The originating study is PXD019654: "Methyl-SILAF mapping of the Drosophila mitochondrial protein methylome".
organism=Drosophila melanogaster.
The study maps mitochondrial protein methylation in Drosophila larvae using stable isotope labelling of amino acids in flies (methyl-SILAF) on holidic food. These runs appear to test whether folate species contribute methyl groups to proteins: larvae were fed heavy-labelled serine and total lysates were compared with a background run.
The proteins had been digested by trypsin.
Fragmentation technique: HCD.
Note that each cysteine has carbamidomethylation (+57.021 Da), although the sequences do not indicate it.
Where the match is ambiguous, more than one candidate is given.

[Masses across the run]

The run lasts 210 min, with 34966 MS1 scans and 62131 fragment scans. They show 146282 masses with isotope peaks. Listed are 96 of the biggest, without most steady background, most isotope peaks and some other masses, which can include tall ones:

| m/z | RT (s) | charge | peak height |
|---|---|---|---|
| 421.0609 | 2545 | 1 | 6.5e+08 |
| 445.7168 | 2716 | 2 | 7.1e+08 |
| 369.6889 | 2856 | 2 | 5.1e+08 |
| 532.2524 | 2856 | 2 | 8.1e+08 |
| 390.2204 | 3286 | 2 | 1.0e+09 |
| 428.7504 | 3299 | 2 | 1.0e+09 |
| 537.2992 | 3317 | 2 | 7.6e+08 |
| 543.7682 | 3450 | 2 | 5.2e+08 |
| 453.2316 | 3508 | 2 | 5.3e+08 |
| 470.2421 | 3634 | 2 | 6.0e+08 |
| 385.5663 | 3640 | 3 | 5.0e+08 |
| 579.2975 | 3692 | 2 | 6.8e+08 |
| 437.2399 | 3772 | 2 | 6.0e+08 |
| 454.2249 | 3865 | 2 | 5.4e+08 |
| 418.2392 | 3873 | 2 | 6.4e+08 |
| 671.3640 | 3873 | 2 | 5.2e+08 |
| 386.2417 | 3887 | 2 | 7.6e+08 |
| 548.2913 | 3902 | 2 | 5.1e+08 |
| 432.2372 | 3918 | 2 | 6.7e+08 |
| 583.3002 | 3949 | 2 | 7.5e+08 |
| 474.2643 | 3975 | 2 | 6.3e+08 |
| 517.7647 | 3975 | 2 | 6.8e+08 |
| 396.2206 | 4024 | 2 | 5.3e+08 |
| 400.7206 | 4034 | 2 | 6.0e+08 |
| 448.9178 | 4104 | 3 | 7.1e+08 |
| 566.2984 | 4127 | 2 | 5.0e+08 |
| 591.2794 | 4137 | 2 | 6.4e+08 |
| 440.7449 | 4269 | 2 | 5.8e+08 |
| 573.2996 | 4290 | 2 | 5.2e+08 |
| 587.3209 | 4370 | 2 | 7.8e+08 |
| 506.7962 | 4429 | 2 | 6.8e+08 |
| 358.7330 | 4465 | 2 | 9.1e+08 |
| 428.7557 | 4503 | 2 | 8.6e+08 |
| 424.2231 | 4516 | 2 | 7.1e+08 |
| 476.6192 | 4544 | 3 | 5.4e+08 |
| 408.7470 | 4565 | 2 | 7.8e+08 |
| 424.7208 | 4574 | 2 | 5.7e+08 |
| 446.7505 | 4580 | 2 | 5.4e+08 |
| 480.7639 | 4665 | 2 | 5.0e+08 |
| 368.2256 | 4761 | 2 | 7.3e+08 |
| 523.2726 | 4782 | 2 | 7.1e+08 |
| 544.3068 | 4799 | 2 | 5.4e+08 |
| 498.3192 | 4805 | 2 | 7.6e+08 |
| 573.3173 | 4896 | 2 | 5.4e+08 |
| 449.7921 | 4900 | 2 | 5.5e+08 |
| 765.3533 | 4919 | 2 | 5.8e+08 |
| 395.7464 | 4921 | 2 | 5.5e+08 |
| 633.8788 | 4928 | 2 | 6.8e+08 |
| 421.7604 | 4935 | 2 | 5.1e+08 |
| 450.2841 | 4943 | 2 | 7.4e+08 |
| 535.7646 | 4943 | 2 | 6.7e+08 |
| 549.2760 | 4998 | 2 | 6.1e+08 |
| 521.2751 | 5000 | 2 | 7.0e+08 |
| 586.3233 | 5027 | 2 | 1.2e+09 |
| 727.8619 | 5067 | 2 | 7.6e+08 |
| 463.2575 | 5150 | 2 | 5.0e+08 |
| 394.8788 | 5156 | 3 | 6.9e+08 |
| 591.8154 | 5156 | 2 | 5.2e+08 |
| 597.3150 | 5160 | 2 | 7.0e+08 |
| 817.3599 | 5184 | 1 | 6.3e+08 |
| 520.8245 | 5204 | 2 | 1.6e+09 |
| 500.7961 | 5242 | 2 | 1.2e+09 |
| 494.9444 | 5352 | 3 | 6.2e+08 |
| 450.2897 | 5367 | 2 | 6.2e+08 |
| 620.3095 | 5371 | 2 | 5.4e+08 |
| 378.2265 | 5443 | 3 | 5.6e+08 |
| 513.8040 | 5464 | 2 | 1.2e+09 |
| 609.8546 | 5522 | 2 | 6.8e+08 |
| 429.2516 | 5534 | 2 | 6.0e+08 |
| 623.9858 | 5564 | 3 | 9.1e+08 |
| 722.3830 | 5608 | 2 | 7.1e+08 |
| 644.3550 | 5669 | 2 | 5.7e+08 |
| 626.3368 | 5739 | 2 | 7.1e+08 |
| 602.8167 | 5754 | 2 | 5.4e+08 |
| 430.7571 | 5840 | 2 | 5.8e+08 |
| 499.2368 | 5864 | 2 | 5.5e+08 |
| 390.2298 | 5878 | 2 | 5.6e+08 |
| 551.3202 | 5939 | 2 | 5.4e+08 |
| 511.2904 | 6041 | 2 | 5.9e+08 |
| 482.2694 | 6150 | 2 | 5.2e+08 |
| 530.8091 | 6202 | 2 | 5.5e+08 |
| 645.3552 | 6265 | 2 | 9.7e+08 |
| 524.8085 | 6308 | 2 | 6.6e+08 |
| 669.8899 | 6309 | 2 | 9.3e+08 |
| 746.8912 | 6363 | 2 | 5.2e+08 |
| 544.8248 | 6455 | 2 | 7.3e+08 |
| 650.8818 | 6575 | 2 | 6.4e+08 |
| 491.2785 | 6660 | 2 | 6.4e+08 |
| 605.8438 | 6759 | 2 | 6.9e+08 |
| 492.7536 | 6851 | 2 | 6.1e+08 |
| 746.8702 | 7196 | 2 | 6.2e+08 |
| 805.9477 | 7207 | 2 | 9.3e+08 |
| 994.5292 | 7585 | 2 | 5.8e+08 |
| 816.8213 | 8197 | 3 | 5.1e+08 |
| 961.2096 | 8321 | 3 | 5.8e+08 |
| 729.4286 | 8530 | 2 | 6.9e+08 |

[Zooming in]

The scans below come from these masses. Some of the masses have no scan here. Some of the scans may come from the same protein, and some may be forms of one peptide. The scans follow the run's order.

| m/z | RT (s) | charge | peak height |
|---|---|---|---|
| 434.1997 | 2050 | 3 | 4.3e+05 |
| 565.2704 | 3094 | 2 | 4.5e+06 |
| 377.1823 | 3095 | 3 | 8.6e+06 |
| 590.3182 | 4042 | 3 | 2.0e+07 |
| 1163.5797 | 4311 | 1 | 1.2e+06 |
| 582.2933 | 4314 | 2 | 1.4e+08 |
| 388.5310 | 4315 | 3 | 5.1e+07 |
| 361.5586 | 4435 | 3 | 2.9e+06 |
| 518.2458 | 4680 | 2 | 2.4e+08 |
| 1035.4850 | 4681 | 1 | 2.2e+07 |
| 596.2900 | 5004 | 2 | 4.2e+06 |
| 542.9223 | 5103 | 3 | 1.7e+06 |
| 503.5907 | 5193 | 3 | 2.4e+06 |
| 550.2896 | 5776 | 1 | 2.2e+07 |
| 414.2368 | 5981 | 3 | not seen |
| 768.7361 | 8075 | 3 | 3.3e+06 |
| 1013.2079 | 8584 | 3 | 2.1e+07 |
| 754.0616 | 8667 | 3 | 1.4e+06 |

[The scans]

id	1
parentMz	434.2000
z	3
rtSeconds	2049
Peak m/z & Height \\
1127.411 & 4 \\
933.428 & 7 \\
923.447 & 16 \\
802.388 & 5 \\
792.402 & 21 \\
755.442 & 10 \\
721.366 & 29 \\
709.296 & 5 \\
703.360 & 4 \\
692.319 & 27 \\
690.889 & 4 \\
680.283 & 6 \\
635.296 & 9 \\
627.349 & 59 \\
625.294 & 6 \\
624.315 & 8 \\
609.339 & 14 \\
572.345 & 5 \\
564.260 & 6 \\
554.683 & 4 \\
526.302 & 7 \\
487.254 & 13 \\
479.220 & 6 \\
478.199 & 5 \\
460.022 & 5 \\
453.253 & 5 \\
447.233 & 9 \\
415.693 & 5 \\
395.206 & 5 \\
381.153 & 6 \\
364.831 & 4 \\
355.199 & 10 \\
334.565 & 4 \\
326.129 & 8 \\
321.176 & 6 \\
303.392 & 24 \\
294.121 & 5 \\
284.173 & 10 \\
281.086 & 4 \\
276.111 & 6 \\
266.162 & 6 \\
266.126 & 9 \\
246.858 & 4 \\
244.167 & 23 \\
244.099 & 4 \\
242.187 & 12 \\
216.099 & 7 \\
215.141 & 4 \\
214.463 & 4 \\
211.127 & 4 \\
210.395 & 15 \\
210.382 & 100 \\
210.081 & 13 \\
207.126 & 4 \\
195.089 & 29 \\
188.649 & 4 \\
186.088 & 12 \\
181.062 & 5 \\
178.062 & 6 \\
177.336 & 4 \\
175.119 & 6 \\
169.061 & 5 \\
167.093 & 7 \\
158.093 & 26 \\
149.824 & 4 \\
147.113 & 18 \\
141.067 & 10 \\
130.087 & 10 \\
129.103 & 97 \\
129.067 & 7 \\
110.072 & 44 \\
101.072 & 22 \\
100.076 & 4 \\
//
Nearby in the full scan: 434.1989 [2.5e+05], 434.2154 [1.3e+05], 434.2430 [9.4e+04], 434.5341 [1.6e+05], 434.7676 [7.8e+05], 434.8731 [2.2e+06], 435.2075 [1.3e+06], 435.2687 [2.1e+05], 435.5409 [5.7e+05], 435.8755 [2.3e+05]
Candidates: {"GASQAGHGGMGNTR": "85%"}
Ion assignments:
- a2+, 101.072
- imm H, 110.072
- b2+, 129.067
- y1-NH3+, 158.093
- y1+, 175.119
- b3+, 216.099
- y4+, 447.233
- y10++, 479.220
- y6+, 635.296
- y7+, 692.319

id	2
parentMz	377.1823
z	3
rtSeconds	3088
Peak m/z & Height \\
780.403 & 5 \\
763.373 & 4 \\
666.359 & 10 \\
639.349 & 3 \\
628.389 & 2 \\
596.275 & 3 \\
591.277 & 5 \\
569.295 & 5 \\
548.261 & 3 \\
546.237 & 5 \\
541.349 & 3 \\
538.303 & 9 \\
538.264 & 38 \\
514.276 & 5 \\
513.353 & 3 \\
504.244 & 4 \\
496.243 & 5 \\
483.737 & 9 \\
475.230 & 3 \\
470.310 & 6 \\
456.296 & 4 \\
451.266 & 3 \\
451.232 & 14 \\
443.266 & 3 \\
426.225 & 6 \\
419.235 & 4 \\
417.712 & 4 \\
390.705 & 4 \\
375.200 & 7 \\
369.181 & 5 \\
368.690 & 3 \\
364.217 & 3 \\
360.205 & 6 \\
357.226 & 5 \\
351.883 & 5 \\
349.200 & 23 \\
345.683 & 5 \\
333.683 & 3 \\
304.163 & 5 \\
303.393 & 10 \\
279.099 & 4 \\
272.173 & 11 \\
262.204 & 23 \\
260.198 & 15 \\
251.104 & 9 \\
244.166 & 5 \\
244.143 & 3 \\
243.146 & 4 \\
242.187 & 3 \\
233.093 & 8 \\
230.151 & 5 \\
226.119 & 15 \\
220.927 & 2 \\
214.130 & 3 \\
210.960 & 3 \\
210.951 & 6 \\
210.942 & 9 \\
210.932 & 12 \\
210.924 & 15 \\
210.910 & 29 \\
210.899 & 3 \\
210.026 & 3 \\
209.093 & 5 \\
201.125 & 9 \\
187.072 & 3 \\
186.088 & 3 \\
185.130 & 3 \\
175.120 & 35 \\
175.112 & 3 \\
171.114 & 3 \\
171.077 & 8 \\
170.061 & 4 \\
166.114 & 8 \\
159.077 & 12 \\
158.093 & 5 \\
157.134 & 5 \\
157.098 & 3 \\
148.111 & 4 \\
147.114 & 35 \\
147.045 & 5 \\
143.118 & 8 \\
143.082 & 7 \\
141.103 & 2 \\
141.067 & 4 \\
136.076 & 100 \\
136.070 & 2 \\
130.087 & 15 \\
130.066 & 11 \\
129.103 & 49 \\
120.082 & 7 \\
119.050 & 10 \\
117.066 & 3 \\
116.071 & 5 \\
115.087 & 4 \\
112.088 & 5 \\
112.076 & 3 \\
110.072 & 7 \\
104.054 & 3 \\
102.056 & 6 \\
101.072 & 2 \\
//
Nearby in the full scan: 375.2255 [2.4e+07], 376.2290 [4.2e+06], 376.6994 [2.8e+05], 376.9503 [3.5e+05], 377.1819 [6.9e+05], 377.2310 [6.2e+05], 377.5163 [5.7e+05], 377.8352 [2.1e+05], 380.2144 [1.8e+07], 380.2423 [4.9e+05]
Candidates: {"YDANKSFER": "99%"}
Ion assignments:
- imm E, 102.056
- imm R-NH3, 112.088
- imm F, 120.082
- imm Y, 136.076
- y1-NH3+, 158.093
- y1+, 175.120
- y3++, 226.119
- a2+, 251.104
- b2+, 279.099
- y2+, 304.163
- y5++, 333.683
- y6++, 390.705
- y7-NH3++, 417.712
- y7++, 426.225
- y3+, 451.232
- y8++, 483.737
- y4+, 538.264
- y5+, 666.359
- y6-NH3+, 763.373
- y6+, 780.403

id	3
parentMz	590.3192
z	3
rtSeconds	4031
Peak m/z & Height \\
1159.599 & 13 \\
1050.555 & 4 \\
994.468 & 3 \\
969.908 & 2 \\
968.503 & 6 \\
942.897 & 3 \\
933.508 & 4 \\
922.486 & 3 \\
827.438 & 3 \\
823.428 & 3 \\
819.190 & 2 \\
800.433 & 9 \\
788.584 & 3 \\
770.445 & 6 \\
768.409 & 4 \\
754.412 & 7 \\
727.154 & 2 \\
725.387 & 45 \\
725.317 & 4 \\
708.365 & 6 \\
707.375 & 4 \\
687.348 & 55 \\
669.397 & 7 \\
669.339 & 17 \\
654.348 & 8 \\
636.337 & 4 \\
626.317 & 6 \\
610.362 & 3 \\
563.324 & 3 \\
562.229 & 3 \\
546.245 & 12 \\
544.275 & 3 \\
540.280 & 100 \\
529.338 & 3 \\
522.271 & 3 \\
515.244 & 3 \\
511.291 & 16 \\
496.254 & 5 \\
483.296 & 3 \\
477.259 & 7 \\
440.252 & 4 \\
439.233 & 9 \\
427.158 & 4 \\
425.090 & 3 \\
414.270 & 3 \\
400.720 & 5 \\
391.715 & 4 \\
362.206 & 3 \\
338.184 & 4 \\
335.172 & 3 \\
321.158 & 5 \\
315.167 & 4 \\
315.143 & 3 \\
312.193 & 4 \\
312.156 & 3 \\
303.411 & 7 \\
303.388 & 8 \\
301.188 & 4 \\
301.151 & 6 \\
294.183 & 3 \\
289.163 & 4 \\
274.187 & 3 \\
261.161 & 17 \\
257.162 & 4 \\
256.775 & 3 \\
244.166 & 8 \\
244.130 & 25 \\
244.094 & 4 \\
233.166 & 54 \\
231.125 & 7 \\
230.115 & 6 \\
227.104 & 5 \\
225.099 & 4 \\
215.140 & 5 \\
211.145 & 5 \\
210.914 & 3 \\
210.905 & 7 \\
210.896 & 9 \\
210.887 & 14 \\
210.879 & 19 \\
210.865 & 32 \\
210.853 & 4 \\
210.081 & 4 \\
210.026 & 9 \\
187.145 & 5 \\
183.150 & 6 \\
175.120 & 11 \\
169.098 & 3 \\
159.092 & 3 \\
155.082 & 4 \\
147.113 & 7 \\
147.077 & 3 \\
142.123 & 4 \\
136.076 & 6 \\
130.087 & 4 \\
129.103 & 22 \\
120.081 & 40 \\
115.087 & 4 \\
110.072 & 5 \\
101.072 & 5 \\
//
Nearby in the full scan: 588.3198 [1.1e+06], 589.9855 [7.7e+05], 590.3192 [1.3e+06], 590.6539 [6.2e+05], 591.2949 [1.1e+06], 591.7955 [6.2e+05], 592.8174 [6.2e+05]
Candidates: {"ITQKHPEYTGPTLGPK via the M+2 peak": "60%", "ITQ(+0.98)KHPEYTGPTLGPK via the M+1 peak": "30%"}
Ion assignments for the leading candidate:
- imm Q, 101.072
- imm H, 110.072
- y1-H2O+, 129.103
- y1-NH3+, 130.087
- imm Y, 136.076
- y1+, 147.113
- a2+, 187.145
- b2+, 215.140
- y2+, 244.166
- y3+, 301.188
- y4+, 414.270
- y7+, 669.397
- y8+, 770.445
- y15++, 827.438
- y9+, 933.508
- y11+, 1159.599

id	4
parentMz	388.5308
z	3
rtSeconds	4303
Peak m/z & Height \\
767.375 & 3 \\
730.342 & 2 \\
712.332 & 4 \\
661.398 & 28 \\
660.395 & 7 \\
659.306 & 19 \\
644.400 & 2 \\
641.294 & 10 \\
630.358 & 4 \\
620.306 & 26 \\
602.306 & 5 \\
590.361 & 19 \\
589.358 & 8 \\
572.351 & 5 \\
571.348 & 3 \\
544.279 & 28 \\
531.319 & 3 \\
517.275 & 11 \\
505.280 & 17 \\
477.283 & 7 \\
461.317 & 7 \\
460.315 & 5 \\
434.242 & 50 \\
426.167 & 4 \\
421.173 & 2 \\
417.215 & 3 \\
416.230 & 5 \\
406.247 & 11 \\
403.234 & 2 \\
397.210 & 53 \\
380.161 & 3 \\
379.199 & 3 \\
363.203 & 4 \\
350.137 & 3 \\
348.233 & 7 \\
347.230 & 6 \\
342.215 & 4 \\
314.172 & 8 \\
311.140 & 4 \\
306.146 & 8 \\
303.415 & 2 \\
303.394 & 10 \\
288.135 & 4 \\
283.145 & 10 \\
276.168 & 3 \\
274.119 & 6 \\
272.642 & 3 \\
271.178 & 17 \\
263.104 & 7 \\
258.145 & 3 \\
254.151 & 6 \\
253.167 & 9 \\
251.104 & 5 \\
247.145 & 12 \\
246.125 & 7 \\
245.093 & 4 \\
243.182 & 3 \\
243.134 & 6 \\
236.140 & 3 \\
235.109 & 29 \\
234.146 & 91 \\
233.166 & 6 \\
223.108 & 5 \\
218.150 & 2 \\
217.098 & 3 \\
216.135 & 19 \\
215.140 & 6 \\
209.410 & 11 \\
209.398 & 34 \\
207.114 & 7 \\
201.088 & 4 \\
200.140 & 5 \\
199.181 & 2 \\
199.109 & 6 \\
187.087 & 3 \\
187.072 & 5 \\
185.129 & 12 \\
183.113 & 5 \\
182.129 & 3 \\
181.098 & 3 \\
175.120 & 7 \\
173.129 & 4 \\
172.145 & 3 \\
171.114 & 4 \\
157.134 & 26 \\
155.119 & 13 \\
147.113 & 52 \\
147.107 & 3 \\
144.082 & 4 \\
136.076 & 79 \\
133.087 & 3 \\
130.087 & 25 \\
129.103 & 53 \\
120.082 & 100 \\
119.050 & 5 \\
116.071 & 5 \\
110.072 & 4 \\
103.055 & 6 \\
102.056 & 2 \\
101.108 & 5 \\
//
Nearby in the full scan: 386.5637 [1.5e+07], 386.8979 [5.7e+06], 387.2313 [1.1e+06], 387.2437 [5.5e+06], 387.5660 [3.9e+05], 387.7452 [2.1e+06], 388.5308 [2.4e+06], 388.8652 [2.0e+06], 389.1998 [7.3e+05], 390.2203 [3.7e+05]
Candidates: {"KAAYADFYSK": "99%"}
Ion assignments:
- a1+, 101.108
- imm F, 120.082
- y1-H2O+, 129.103
- y1-NH3+, 130.087
- imm Y, 136.076
- y1+, 147.113
- a2+, 172.145
- b2-H2O+, 182.129
- b2-NH3+, 183.113
- internal AD, 187.072
- y3++, 199.109
- b2+, 200.140
- internal AY-CO, 207.114
- y2-H2O+, 216.135
- internal YS-CO, 223.108
- y2+, 234.146
- internal AY, 235.109
- a3+, 243.182
- internal YS, 251.104
- b3-H2O+, 253.167
- b3-NH3+, 254.151
- internal DF, 263.104
- b3+, 271.178
- y4++, 272.642
- internal FY-CO, 283.145
- internal AAY, 306.146
- internal FY, 311.140
- internal YAD, 350.137
- y3-H2O+, 379.199
- y3+, 397.210
- a4+, 406.247
- b4-H2O+, 416.230
- b4-NH3+, 417.215
- internal AYAD, 421.173
- internal DFY, 426.167
- b4+, 434.242
- a5+, 477.283
- b5+, 505.280
- y4+, 544.279
- b6+, 620.306
- y5-H2O+, 641.294
- y5+, 659.306
- y6-H2O+, 712.332
- y6+, 730.342
- b7+, 767.375

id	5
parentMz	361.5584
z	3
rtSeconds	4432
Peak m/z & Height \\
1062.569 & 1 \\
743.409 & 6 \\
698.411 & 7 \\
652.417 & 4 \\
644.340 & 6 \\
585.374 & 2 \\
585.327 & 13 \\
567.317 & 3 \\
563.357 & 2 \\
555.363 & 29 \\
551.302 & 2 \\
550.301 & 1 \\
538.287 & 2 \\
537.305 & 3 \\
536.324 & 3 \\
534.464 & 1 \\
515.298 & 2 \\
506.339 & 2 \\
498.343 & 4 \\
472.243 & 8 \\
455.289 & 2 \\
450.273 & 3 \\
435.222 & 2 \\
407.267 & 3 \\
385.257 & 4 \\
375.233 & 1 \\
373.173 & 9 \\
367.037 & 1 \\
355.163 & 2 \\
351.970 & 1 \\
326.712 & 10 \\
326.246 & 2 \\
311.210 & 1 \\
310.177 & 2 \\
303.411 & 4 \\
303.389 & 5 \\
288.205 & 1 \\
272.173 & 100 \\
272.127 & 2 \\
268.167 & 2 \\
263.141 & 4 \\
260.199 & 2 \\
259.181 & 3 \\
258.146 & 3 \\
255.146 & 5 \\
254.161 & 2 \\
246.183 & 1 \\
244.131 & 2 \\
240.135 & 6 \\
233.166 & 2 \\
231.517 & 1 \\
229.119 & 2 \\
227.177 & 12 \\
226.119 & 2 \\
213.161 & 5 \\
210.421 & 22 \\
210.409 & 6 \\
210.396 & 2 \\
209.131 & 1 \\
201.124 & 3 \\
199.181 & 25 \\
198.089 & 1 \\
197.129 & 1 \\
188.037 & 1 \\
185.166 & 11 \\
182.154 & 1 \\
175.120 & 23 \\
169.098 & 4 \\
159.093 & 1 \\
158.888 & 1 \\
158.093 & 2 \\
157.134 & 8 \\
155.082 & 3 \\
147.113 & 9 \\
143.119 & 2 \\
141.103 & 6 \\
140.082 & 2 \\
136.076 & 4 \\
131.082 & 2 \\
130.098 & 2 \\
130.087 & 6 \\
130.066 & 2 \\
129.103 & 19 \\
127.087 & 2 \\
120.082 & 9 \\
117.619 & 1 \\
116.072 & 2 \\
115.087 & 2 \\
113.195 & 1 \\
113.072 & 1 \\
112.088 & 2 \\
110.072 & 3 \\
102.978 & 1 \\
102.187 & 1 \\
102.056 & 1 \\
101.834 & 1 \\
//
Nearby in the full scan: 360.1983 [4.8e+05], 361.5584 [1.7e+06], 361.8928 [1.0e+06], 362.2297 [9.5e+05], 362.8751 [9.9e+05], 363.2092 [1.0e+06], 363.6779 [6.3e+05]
Candidates: {"LLLVEKDPR": "99%"}
Ion assignments:
- imm E, 102.056
- imm R-NH3, 112.088
- y1-NH3+, 158.093
- y1+, 175.120
- a2+, 199.181
- b2+, 227.177
- y2-H2O+, 254.161
- y2-NH3+, 255.146
- y2+, 272.173
- internal LLV, 326.246
- internal EKD-H2O, 355.163
- internal EKD, 373.173
- internal LLVE, 455.289
- internal VEKD, 472.243
- y4+, 515.298
- y5+, 644.340
- y6+, 743.409

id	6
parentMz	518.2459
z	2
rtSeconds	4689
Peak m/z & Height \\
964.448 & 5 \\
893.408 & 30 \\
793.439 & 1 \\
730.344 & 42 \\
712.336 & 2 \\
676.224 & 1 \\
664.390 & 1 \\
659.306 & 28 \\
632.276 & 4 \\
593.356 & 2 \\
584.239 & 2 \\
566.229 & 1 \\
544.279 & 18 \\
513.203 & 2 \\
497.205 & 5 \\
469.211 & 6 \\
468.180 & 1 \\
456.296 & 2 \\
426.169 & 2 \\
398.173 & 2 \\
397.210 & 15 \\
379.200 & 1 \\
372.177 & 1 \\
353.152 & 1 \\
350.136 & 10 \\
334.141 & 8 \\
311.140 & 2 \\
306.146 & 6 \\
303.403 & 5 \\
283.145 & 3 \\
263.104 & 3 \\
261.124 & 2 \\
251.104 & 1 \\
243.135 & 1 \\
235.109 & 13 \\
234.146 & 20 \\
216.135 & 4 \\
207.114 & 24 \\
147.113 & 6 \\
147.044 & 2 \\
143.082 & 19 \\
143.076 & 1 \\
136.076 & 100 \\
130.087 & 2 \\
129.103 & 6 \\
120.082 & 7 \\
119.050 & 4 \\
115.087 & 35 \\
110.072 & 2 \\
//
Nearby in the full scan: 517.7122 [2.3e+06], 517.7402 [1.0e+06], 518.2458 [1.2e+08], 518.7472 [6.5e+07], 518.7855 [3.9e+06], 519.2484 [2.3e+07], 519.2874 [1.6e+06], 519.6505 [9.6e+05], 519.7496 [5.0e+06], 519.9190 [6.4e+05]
Relative to scan 4, the neutral mass is about 128.09 Da lighter. Recurring here: scan 4's y1+, y2+, y3+, y4+, y5+ and y6+. Moved by the same mass: that scan's b3+ to 143.082 (b2+ here), b4+ to 306.146 (b3+ here).
Candidates: {"AAYADFYSK": "99%"}
Ion assignments:
- a2+, 115.087
- imm F, 120.082
- y1-H2O+, 129.103
- y1-NH3+, 130.087
- imm Y, 136.076
- b2+, 143.082
- y1+, 147.113
- internal AY-CO, 207.114
- y2-H2O+, 216.135
- y2+, 234.146
- internal AY, 235.109
- internal YS, 251.104
- internal DF, 263.104
- internal FY-CO, 283.145
- b3+, 306.146
- internal FY, 311.140
- internal ADF, 334.141
- internal YAD, 350.136
- y3-H2O+, 379.200
- y3+, 397.210
- internal FYS, 398.173
- internal DFY, 426.169
- internal YADF, 497.205
- internal DFYS, 513.203
- y4+, 544.279
- y5+, 659.306
- y6-H2O+, 712.336
- y6+, 730.344
- y7+, 893.408
- y8+, 964.448

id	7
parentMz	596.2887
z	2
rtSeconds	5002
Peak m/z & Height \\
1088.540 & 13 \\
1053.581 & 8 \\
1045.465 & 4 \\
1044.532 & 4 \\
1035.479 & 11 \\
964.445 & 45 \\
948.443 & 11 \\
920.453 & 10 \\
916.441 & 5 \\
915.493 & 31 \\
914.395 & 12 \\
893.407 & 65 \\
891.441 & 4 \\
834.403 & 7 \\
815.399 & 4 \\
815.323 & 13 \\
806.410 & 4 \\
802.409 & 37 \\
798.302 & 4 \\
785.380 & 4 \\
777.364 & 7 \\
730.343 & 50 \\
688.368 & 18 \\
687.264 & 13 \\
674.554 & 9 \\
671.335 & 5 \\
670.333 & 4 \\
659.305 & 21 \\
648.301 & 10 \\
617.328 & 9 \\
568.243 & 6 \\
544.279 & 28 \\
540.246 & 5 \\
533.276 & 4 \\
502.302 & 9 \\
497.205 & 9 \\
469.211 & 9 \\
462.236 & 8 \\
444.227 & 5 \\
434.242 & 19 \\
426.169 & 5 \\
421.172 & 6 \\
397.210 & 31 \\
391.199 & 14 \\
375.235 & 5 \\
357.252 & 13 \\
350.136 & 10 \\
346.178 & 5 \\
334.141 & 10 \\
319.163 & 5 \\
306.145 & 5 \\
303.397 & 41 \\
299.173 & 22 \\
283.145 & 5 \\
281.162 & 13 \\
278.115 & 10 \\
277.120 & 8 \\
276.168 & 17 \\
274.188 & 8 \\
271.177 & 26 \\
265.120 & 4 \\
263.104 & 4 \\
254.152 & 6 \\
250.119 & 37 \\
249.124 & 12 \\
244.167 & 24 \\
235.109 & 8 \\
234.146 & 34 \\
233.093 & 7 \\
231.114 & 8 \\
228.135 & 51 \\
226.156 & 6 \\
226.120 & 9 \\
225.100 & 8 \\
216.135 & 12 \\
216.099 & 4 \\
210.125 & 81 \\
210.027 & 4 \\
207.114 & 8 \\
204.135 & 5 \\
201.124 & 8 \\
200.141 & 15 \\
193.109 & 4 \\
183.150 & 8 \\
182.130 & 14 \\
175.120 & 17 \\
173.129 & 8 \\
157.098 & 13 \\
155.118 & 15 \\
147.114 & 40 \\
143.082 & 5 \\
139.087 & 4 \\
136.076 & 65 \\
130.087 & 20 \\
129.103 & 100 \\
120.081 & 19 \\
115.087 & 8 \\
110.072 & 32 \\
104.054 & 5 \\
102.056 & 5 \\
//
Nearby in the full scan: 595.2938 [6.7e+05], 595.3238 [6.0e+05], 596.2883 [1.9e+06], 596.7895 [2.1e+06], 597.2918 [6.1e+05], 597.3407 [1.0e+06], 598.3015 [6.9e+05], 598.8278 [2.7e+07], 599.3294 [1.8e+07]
Relative to scan 4, the neutral mass is about 27.99 Da heavier. Shared peaks include scan 4's y1+, y2+, y3+, y4+, y5+ and y6+. Moved by the same mass: that scan's b2+ to 228.135, b3+ to 299.173, b4+ to 462.236, b5+ to 533.276, b6+ to 648.301.
Candidates: {"(+27.99)-KAAYADFYSK": "90%"}
Ion assignments:
- internal AA-CO, 115.087
- imm F, 120.081
- a1+, 129.103
- y1-NH3+, 130.087
- imm Y, 136.076
- internal AA, 143.082
- y1+, 147.114
- b1+, 157.098
- a2+, 200.141
- internal AY-CO, 207.114
- b2-H2O+, 210.125
- y2-H2O+, 216.135
- b2+, 228.135
- y2+, 234.146
- internal AY, 235.109
- internal DF, 263.104
- a3+, 271.177
- b3-H2O+, 281.162
- b3+, 299.173
- internal AAY, 306.145
- internal ADF, 334.141
- internal YAD, 350.136
- y3+, 397.210
- internal AYAD, 421.172
- internal DFY, 426.169
- a4+, 434.242
- b4-H2O+, 444.227
- b4+, 462.236
- internal YADF, 497.205
- b5+, 533.276
- y4+, 544.279
- b6+, 648.301
- y5+, 659.305
- y6+, 730.343
- b7-H2O+, 777.364
- y7+, 893.407
- y8+, 964.445
- y9+, 1035.479
- b9+, 1045.465

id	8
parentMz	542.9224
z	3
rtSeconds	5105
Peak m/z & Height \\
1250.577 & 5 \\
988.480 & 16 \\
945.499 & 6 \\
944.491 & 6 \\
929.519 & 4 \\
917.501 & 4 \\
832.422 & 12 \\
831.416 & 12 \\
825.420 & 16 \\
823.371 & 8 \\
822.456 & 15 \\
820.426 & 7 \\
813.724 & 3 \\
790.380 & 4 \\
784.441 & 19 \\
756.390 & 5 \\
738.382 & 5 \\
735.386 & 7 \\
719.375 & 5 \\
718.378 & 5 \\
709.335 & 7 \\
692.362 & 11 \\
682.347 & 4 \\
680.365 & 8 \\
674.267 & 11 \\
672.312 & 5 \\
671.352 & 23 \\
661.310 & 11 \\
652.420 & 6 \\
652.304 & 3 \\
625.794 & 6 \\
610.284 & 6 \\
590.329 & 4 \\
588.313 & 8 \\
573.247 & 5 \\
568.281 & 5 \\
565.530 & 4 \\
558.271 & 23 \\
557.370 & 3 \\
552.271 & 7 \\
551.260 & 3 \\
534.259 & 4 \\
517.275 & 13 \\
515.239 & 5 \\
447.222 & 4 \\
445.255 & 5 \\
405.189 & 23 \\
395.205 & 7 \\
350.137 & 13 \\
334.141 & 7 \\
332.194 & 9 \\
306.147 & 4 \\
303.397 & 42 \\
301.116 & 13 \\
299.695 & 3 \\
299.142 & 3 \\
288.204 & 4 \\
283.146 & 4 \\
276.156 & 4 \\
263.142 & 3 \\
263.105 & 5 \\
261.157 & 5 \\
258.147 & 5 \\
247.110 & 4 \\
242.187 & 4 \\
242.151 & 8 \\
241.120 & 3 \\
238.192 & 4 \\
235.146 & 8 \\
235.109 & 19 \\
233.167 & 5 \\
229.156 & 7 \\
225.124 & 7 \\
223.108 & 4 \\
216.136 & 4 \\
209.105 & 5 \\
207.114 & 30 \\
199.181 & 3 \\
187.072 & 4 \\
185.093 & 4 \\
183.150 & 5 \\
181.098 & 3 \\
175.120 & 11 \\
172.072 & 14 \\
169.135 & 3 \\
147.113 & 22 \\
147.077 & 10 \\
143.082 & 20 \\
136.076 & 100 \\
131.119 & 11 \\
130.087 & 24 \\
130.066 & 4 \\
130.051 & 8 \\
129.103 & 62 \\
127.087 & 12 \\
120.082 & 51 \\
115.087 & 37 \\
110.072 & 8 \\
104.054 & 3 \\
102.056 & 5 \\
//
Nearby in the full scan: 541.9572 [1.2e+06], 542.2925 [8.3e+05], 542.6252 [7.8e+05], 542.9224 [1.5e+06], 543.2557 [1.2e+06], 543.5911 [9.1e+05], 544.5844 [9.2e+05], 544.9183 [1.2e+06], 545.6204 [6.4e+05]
Relative to scan 6, the neutral mass is about 591.27 Da heavier. Shared peaks include scan 6's b2+, b3+ and y1+. Shifted by that mass: that scan's y2+ to 825.420 (y7+ here), y3+ to 988.480 (y8+ here), y5+ to 1250.577 (y10+ here).
Candidates: {"AAYADFYSKYDANK": "99%"}
Ion assignments:
- a2+, 115.087
- imm F, 120.082
- y1-H2O+, 129.103
- y1-NH3+, 130.087
- imm Y, 136.076
- b2+, 143.082
- y1+, 147.113
- y2+, 261.157
- b3+, 306.147
- y3+, 332.194
- internal ADF, 334.141
- internal YAD, 350.137
- y4+, 447.222
- y9++, 568.281
- y5+, 610.284
- y10++, 625.794
- y11-H2O++, 652.304
- y11++, 661.310
- y6+, 738.382
- y7+, 825.420
- y8+, 988.480
- y10+, 1250.577
Looks chimeric with: NGELLYYGR [z=2] - b2+ 172.072, y1+ 175.120, b3+ 301.116, y3+ 395.205, y4+ 558.271, y5+ 671.352, y6+ 784.441

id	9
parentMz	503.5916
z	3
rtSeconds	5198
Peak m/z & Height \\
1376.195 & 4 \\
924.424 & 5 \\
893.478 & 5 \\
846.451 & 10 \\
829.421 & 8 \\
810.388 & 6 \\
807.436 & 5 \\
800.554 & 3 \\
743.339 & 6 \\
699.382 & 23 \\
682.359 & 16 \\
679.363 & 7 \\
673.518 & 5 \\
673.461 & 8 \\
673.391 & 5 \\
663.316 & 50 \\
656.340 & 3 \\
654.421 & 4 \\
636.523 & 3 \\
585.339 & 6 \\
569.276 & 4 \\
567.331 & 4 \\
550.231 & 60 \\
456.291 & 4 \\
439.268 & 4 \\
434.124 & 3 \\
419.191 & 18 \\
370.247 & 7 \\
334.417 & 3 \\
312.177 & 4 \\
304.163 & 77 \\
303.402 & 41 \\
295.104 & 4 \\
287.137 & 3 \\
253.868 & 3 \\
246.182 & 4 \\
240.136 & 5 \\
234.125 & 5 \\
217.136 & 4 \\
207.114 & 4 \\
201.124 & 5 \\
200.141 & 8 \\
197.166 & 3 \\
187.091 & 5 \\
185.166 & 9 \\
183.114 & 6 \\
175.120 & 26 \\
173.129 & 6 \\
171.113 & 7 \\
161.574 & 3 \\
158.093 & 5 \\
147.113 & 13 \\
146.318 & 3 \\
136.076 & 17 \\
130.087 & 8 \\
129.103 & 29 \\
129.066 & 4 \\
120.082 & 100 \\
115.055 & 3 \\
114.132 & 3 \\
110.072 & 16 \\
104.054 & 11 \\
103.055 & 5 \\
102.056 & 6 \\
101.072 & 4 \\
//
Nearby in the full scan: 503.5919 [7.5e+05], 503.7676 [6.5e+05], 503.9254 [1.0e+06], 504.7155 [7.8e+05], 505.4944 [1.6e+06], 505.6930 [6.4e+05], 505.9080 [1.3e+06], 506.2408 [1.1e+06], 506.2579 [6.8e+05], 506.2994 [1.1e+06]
Candidates: {"KQLSQNFLMDER": "99%"}
Ion assignments:
- imm Q, 101.072
- imm E, 102.056
- imm M, 104.054
- imm F, 120.082
- y1-NH3+, 158.093
- internal LS-CO, 173.129
- y1+, 175.120
- internal LS-H2O, 183.114
- internal LS, 201.124
- b2-NH3+, 240.136
- y2-NH3+, 287.137
- y2+, 304.163
- b3+, 370.247
- y3+, 419.191
- b4-H2O+, 439.268
- y4+, 550.231
- b5-H2O+, 567.331
- b5+, 585.339
- y5+, 663.316
- b6-NH3+, 682.359
- b6+, 699.382
- y6+, 810.388
- b7-NH3+, 829.421
- b7+, 846.451
- y7+, 924.424

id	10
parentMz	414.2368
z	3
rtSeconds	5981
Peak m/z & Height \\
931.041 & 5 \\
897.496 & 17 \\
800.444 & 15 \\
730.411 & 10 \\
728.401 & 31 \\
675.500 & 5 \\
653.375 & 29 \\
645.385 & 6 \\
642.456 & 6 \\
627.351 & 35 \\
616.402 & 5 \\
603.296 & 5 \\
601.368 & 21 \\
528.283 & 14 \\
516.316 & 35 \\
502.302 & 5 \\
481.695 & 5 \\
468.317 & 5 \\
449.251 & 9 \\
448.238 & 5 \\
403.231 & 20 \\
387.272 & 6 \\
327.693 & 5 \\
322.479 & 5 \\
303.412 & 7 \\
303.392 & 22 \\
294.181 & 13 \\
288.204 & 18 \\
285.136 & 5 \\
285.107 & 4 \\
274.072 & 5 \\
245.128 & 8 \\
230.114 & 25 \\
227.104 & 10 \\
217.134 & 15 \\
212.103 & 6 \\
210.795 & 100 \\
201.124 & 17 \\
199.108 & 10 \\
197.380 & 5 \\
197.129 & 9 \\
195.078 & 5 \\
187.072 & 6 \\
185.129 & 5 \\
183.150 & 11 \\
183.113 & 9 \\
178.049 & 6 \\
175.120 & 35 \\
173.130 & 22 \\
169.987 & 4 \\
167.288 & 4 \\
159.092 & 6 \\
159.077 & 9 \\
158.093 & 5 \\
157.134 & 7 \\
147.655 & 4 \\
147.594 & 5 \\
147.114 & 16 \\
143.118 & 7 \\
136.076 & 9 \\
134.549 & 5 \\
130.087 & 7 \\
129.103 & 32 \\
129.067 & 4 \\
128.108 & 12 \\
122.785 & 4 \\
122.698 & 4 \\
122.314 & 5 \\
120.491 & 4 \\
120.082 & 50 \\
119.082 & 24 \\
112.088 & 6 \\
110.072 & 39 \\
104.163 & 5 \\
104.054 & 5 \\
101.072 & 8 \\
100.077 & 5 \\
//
Candidates: {"TQLPFHLVER via the M+1 peak": "99%"}
Ion assignments:
- imm Q, 101.072
- imm H, 110.072
- imm R-NH3, 112.088
- imm F, 120.082
- y1-NH3+, 158.093
- y1+, 175.120
- b2-H2O+, 212.103
- b2+, 230.114
- y3+, 403.231
- y7++, 449.251
- y4+, 516.316
- y5+, 653.375
- y6+, 800.444
- y7+, 897.496

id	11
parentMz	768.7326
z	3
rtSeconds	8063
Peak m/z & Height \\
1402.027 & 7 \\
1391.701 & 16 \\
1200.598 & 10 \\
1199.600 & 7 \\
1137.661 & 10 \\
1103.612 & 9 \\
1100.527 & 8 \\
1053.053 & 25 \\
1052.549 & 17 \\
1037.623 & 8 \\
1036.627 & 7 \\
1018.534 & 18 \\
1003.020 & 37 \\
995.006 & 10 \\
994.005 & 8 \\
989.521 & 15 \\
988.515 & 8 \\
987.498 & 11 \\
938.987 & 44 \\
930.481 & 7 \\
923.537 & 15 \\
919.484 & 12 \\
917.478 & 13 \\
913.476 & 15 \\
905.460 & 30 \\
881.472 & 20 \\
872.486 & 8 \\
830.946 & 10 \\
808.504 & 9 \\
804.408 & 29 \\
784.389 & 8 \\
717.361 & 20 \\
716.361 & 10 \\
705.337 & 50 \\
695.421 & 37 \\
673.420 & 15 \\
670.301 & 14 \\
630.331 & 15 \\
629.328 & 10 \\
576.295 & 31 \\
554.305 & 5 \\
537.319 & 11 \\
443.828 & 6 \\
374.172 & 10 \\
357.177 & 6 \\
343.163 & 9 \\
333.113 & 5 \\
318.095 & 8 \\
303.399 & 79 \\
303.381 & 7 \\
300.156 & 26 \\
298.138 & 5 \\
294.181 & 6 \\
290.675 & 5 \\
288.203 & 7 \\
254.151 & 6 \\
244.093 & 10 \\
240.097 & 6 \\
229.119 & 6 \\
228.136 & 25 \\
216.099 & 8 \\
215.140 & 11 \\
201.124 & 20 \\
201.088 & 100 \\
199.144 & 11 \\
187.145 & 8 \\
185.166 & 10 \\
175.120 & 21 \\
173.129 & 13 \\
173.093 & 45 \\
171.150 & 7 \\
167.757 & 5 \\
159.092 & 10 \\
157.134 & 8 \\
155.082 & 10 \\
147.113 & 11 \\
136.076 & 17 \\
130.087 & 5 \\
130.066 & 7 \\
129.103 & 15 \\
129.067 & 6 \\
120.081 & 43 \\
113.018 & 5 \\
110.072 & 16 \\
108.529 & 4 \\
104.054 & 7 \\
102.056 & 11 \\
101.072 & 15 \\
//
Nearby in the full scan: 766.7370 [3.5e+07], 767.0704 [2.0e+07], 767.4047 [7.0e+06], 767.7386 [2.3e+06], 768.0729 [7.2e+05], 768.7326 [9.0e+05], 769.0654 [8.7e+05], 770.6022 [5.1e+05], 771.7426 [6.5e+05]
Candidates: {"AEVQDTLRPFELTVEQCLR": "99%"}
Ion assignments:
- imm Q, 101.072
- imm E, 102.056
- imm F, 120.081
- a2+, 173.093
- internal TV-CO, 173.129
- y1+, 175.120
- internal TL-CO, 187.145
- b2+, 201.088
- internal TV, 201.124
- internal TL, 215.140
- internal QD-CO, 216.099
- internal VQ, 228.136
- internal EV, 229.119
- internal QD, 244.093
- y2+, 288.203
- b3+, 300.156
- internal VQD, 343.163
- internal EVQ, 357.177
- internal PFE, 374.172
- y4+, 576.295
- y5+, 705.337
- y6+, 804.408
- y13++, 830.946
- y14++, 881.472
- y7+, 905.460
- b8+, 913.476
- y15-NH3++, 930.481
- y15++, 938.987
- y16-H2O++, 994.005
- y16++, 1003.020
- y8+, 1018.534
- y17++, 1052.549
- y17++ iso1, 1053.053
- y11+, 1391.701

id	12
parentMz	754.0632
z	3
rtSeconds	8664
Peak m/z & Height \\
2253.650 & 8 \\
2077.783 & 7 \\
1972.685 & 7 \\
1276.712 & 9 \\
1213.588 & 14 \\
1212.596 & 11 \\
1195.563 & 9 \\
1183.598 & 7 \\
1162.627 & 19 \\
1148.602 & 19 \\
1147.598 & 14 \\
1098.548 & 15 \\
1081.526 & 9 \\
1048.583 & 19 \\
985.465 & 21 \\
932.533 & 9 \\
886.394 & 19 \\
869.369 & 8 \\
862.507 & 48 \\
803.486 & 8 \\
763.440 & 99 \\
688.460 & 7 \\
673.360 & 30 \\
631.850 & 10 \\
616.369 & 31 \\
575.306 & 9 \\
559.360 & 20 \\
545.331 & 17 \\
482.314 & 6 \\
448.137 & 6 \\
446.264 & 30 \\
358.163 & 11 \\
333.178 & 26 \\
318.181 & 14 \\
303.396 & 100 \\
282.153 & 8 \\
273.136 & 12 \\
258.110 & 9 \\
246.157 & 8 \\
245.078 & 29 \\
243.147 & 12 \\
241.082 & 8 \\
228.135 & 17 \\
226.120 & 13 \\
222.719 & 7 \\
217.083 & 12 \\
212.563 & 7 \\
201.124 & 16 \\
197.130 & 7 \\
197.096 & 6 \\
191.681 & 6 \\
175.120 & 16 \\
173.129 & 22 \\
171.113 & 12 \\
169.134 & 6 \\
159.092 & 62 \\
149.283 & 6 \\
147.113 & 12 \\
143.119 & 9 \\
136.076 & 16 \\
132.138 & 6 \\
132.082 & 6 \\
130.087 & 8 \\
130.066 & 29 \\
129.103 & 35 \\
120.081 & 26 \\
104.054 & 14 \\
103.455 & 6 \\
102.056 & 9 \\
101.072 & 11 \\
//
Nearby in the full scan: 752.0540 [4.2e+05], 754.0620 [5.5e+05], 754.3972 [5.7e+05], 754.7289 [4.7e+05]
Candidates: {"NKEQEQEVLNWVFAVIGEK": "99%"}
Ion assignments:
- imm Q, 101.072
- imm E, 102.056
- imm F, 120.081
- y1-H2O+, 129.103
- y1-NH3+, 130.087
- internal AV-CO, 143.119
- y1+, 147.113
- imm W, 159.092
- internal AV, 171.113
- b2-NH3+, 226.120
- internal LN, 228.135
- b2+, 243.147
- internal EQ, 258.110
- internal VFA, 318.181
- y3+, 333.178
- y4+, 446.264
- y5+, 545.331
- y6+, 616.369
- y7+, 763.440
- y8+, 862.507
- b7-NH3+, 869.369
- b7+, 886.394
- b8+, 985.465
- y9+, 1048.583
- b9-NH3+, 1081.526
- b9+, 1098.548
- y10+, 1162.627
- b10-NH3+, 1195.563
- b10+, 1212.596

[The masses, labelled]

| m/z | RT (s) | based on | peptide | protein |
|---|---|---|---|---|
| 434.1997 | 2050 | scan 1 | GASQAGHGGMGNTR | GH21596p (Q9I7J0) |
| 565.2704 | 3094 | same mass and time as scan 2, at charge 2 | YDANKSFER | cype |
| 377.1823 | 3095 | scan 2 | YDANKSFER | cype |
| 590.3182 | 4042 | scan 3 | ITQKHPEYTGPTLGPK via the M+2 peak (uncertain) | GH21596p (Q9I7J0) |
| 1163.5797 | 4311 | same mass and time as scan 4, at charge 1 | KAAYADFYSK | cype |
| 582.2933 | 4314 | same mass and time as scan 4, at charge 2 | KAAYADFYSK | cype |
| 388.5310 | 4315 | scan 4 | KAAYADFYSK | cype |
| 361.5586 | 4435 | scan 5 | LLLVEKDPR | mtTFB1 |
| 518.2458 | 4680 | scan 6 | AAYADFYSK | cype |
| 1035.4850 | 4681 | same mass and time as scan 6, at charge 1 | AAYADFYSK | cype |
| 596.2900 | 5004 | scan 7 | (+27.99)-KAAYADFYSK | cype |
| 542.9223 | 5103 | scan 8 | AAYADFYSKYDANK | cype |
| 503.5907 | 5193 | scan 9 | KQLSQNFLMDER | mtTFB1 |
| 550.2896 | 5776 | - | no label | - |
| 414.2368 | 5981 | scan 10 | TQLPFHLVER via the M+1 peak | mtTFB1 |
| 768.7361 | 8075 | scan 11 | AEVQDTLRPFELTVEQCLR | mtTFB1 |
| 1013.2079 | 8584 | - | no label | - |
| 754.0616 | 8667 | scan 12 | NKEQEQEVLNWVFAVIGEK | GH21596p (Q9I7J0) |

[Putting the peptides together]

- Scans 1, 3 and 12: 3 peptides of GH21596p (Dmel\CG5023, Q9I7J0). These scans cover residues 5-23, 109-124 and 154-167 of its 169 residues.
- Scans 2, 4, 6, 7 and 8: 4 peptides of Cyclope, isoform A (cype, Q9VMS1). These scans cover residues 49-67 of its 77 residues.
- Scans 5, 9, 10 and 11: 4 peptides of Dimethyladenosine transferase 1, mitochondrial (mtTFB1, Q9VTM5). These scans cover residues 34-45, 85-93, 237-246 and 283-301 of its 330 residues.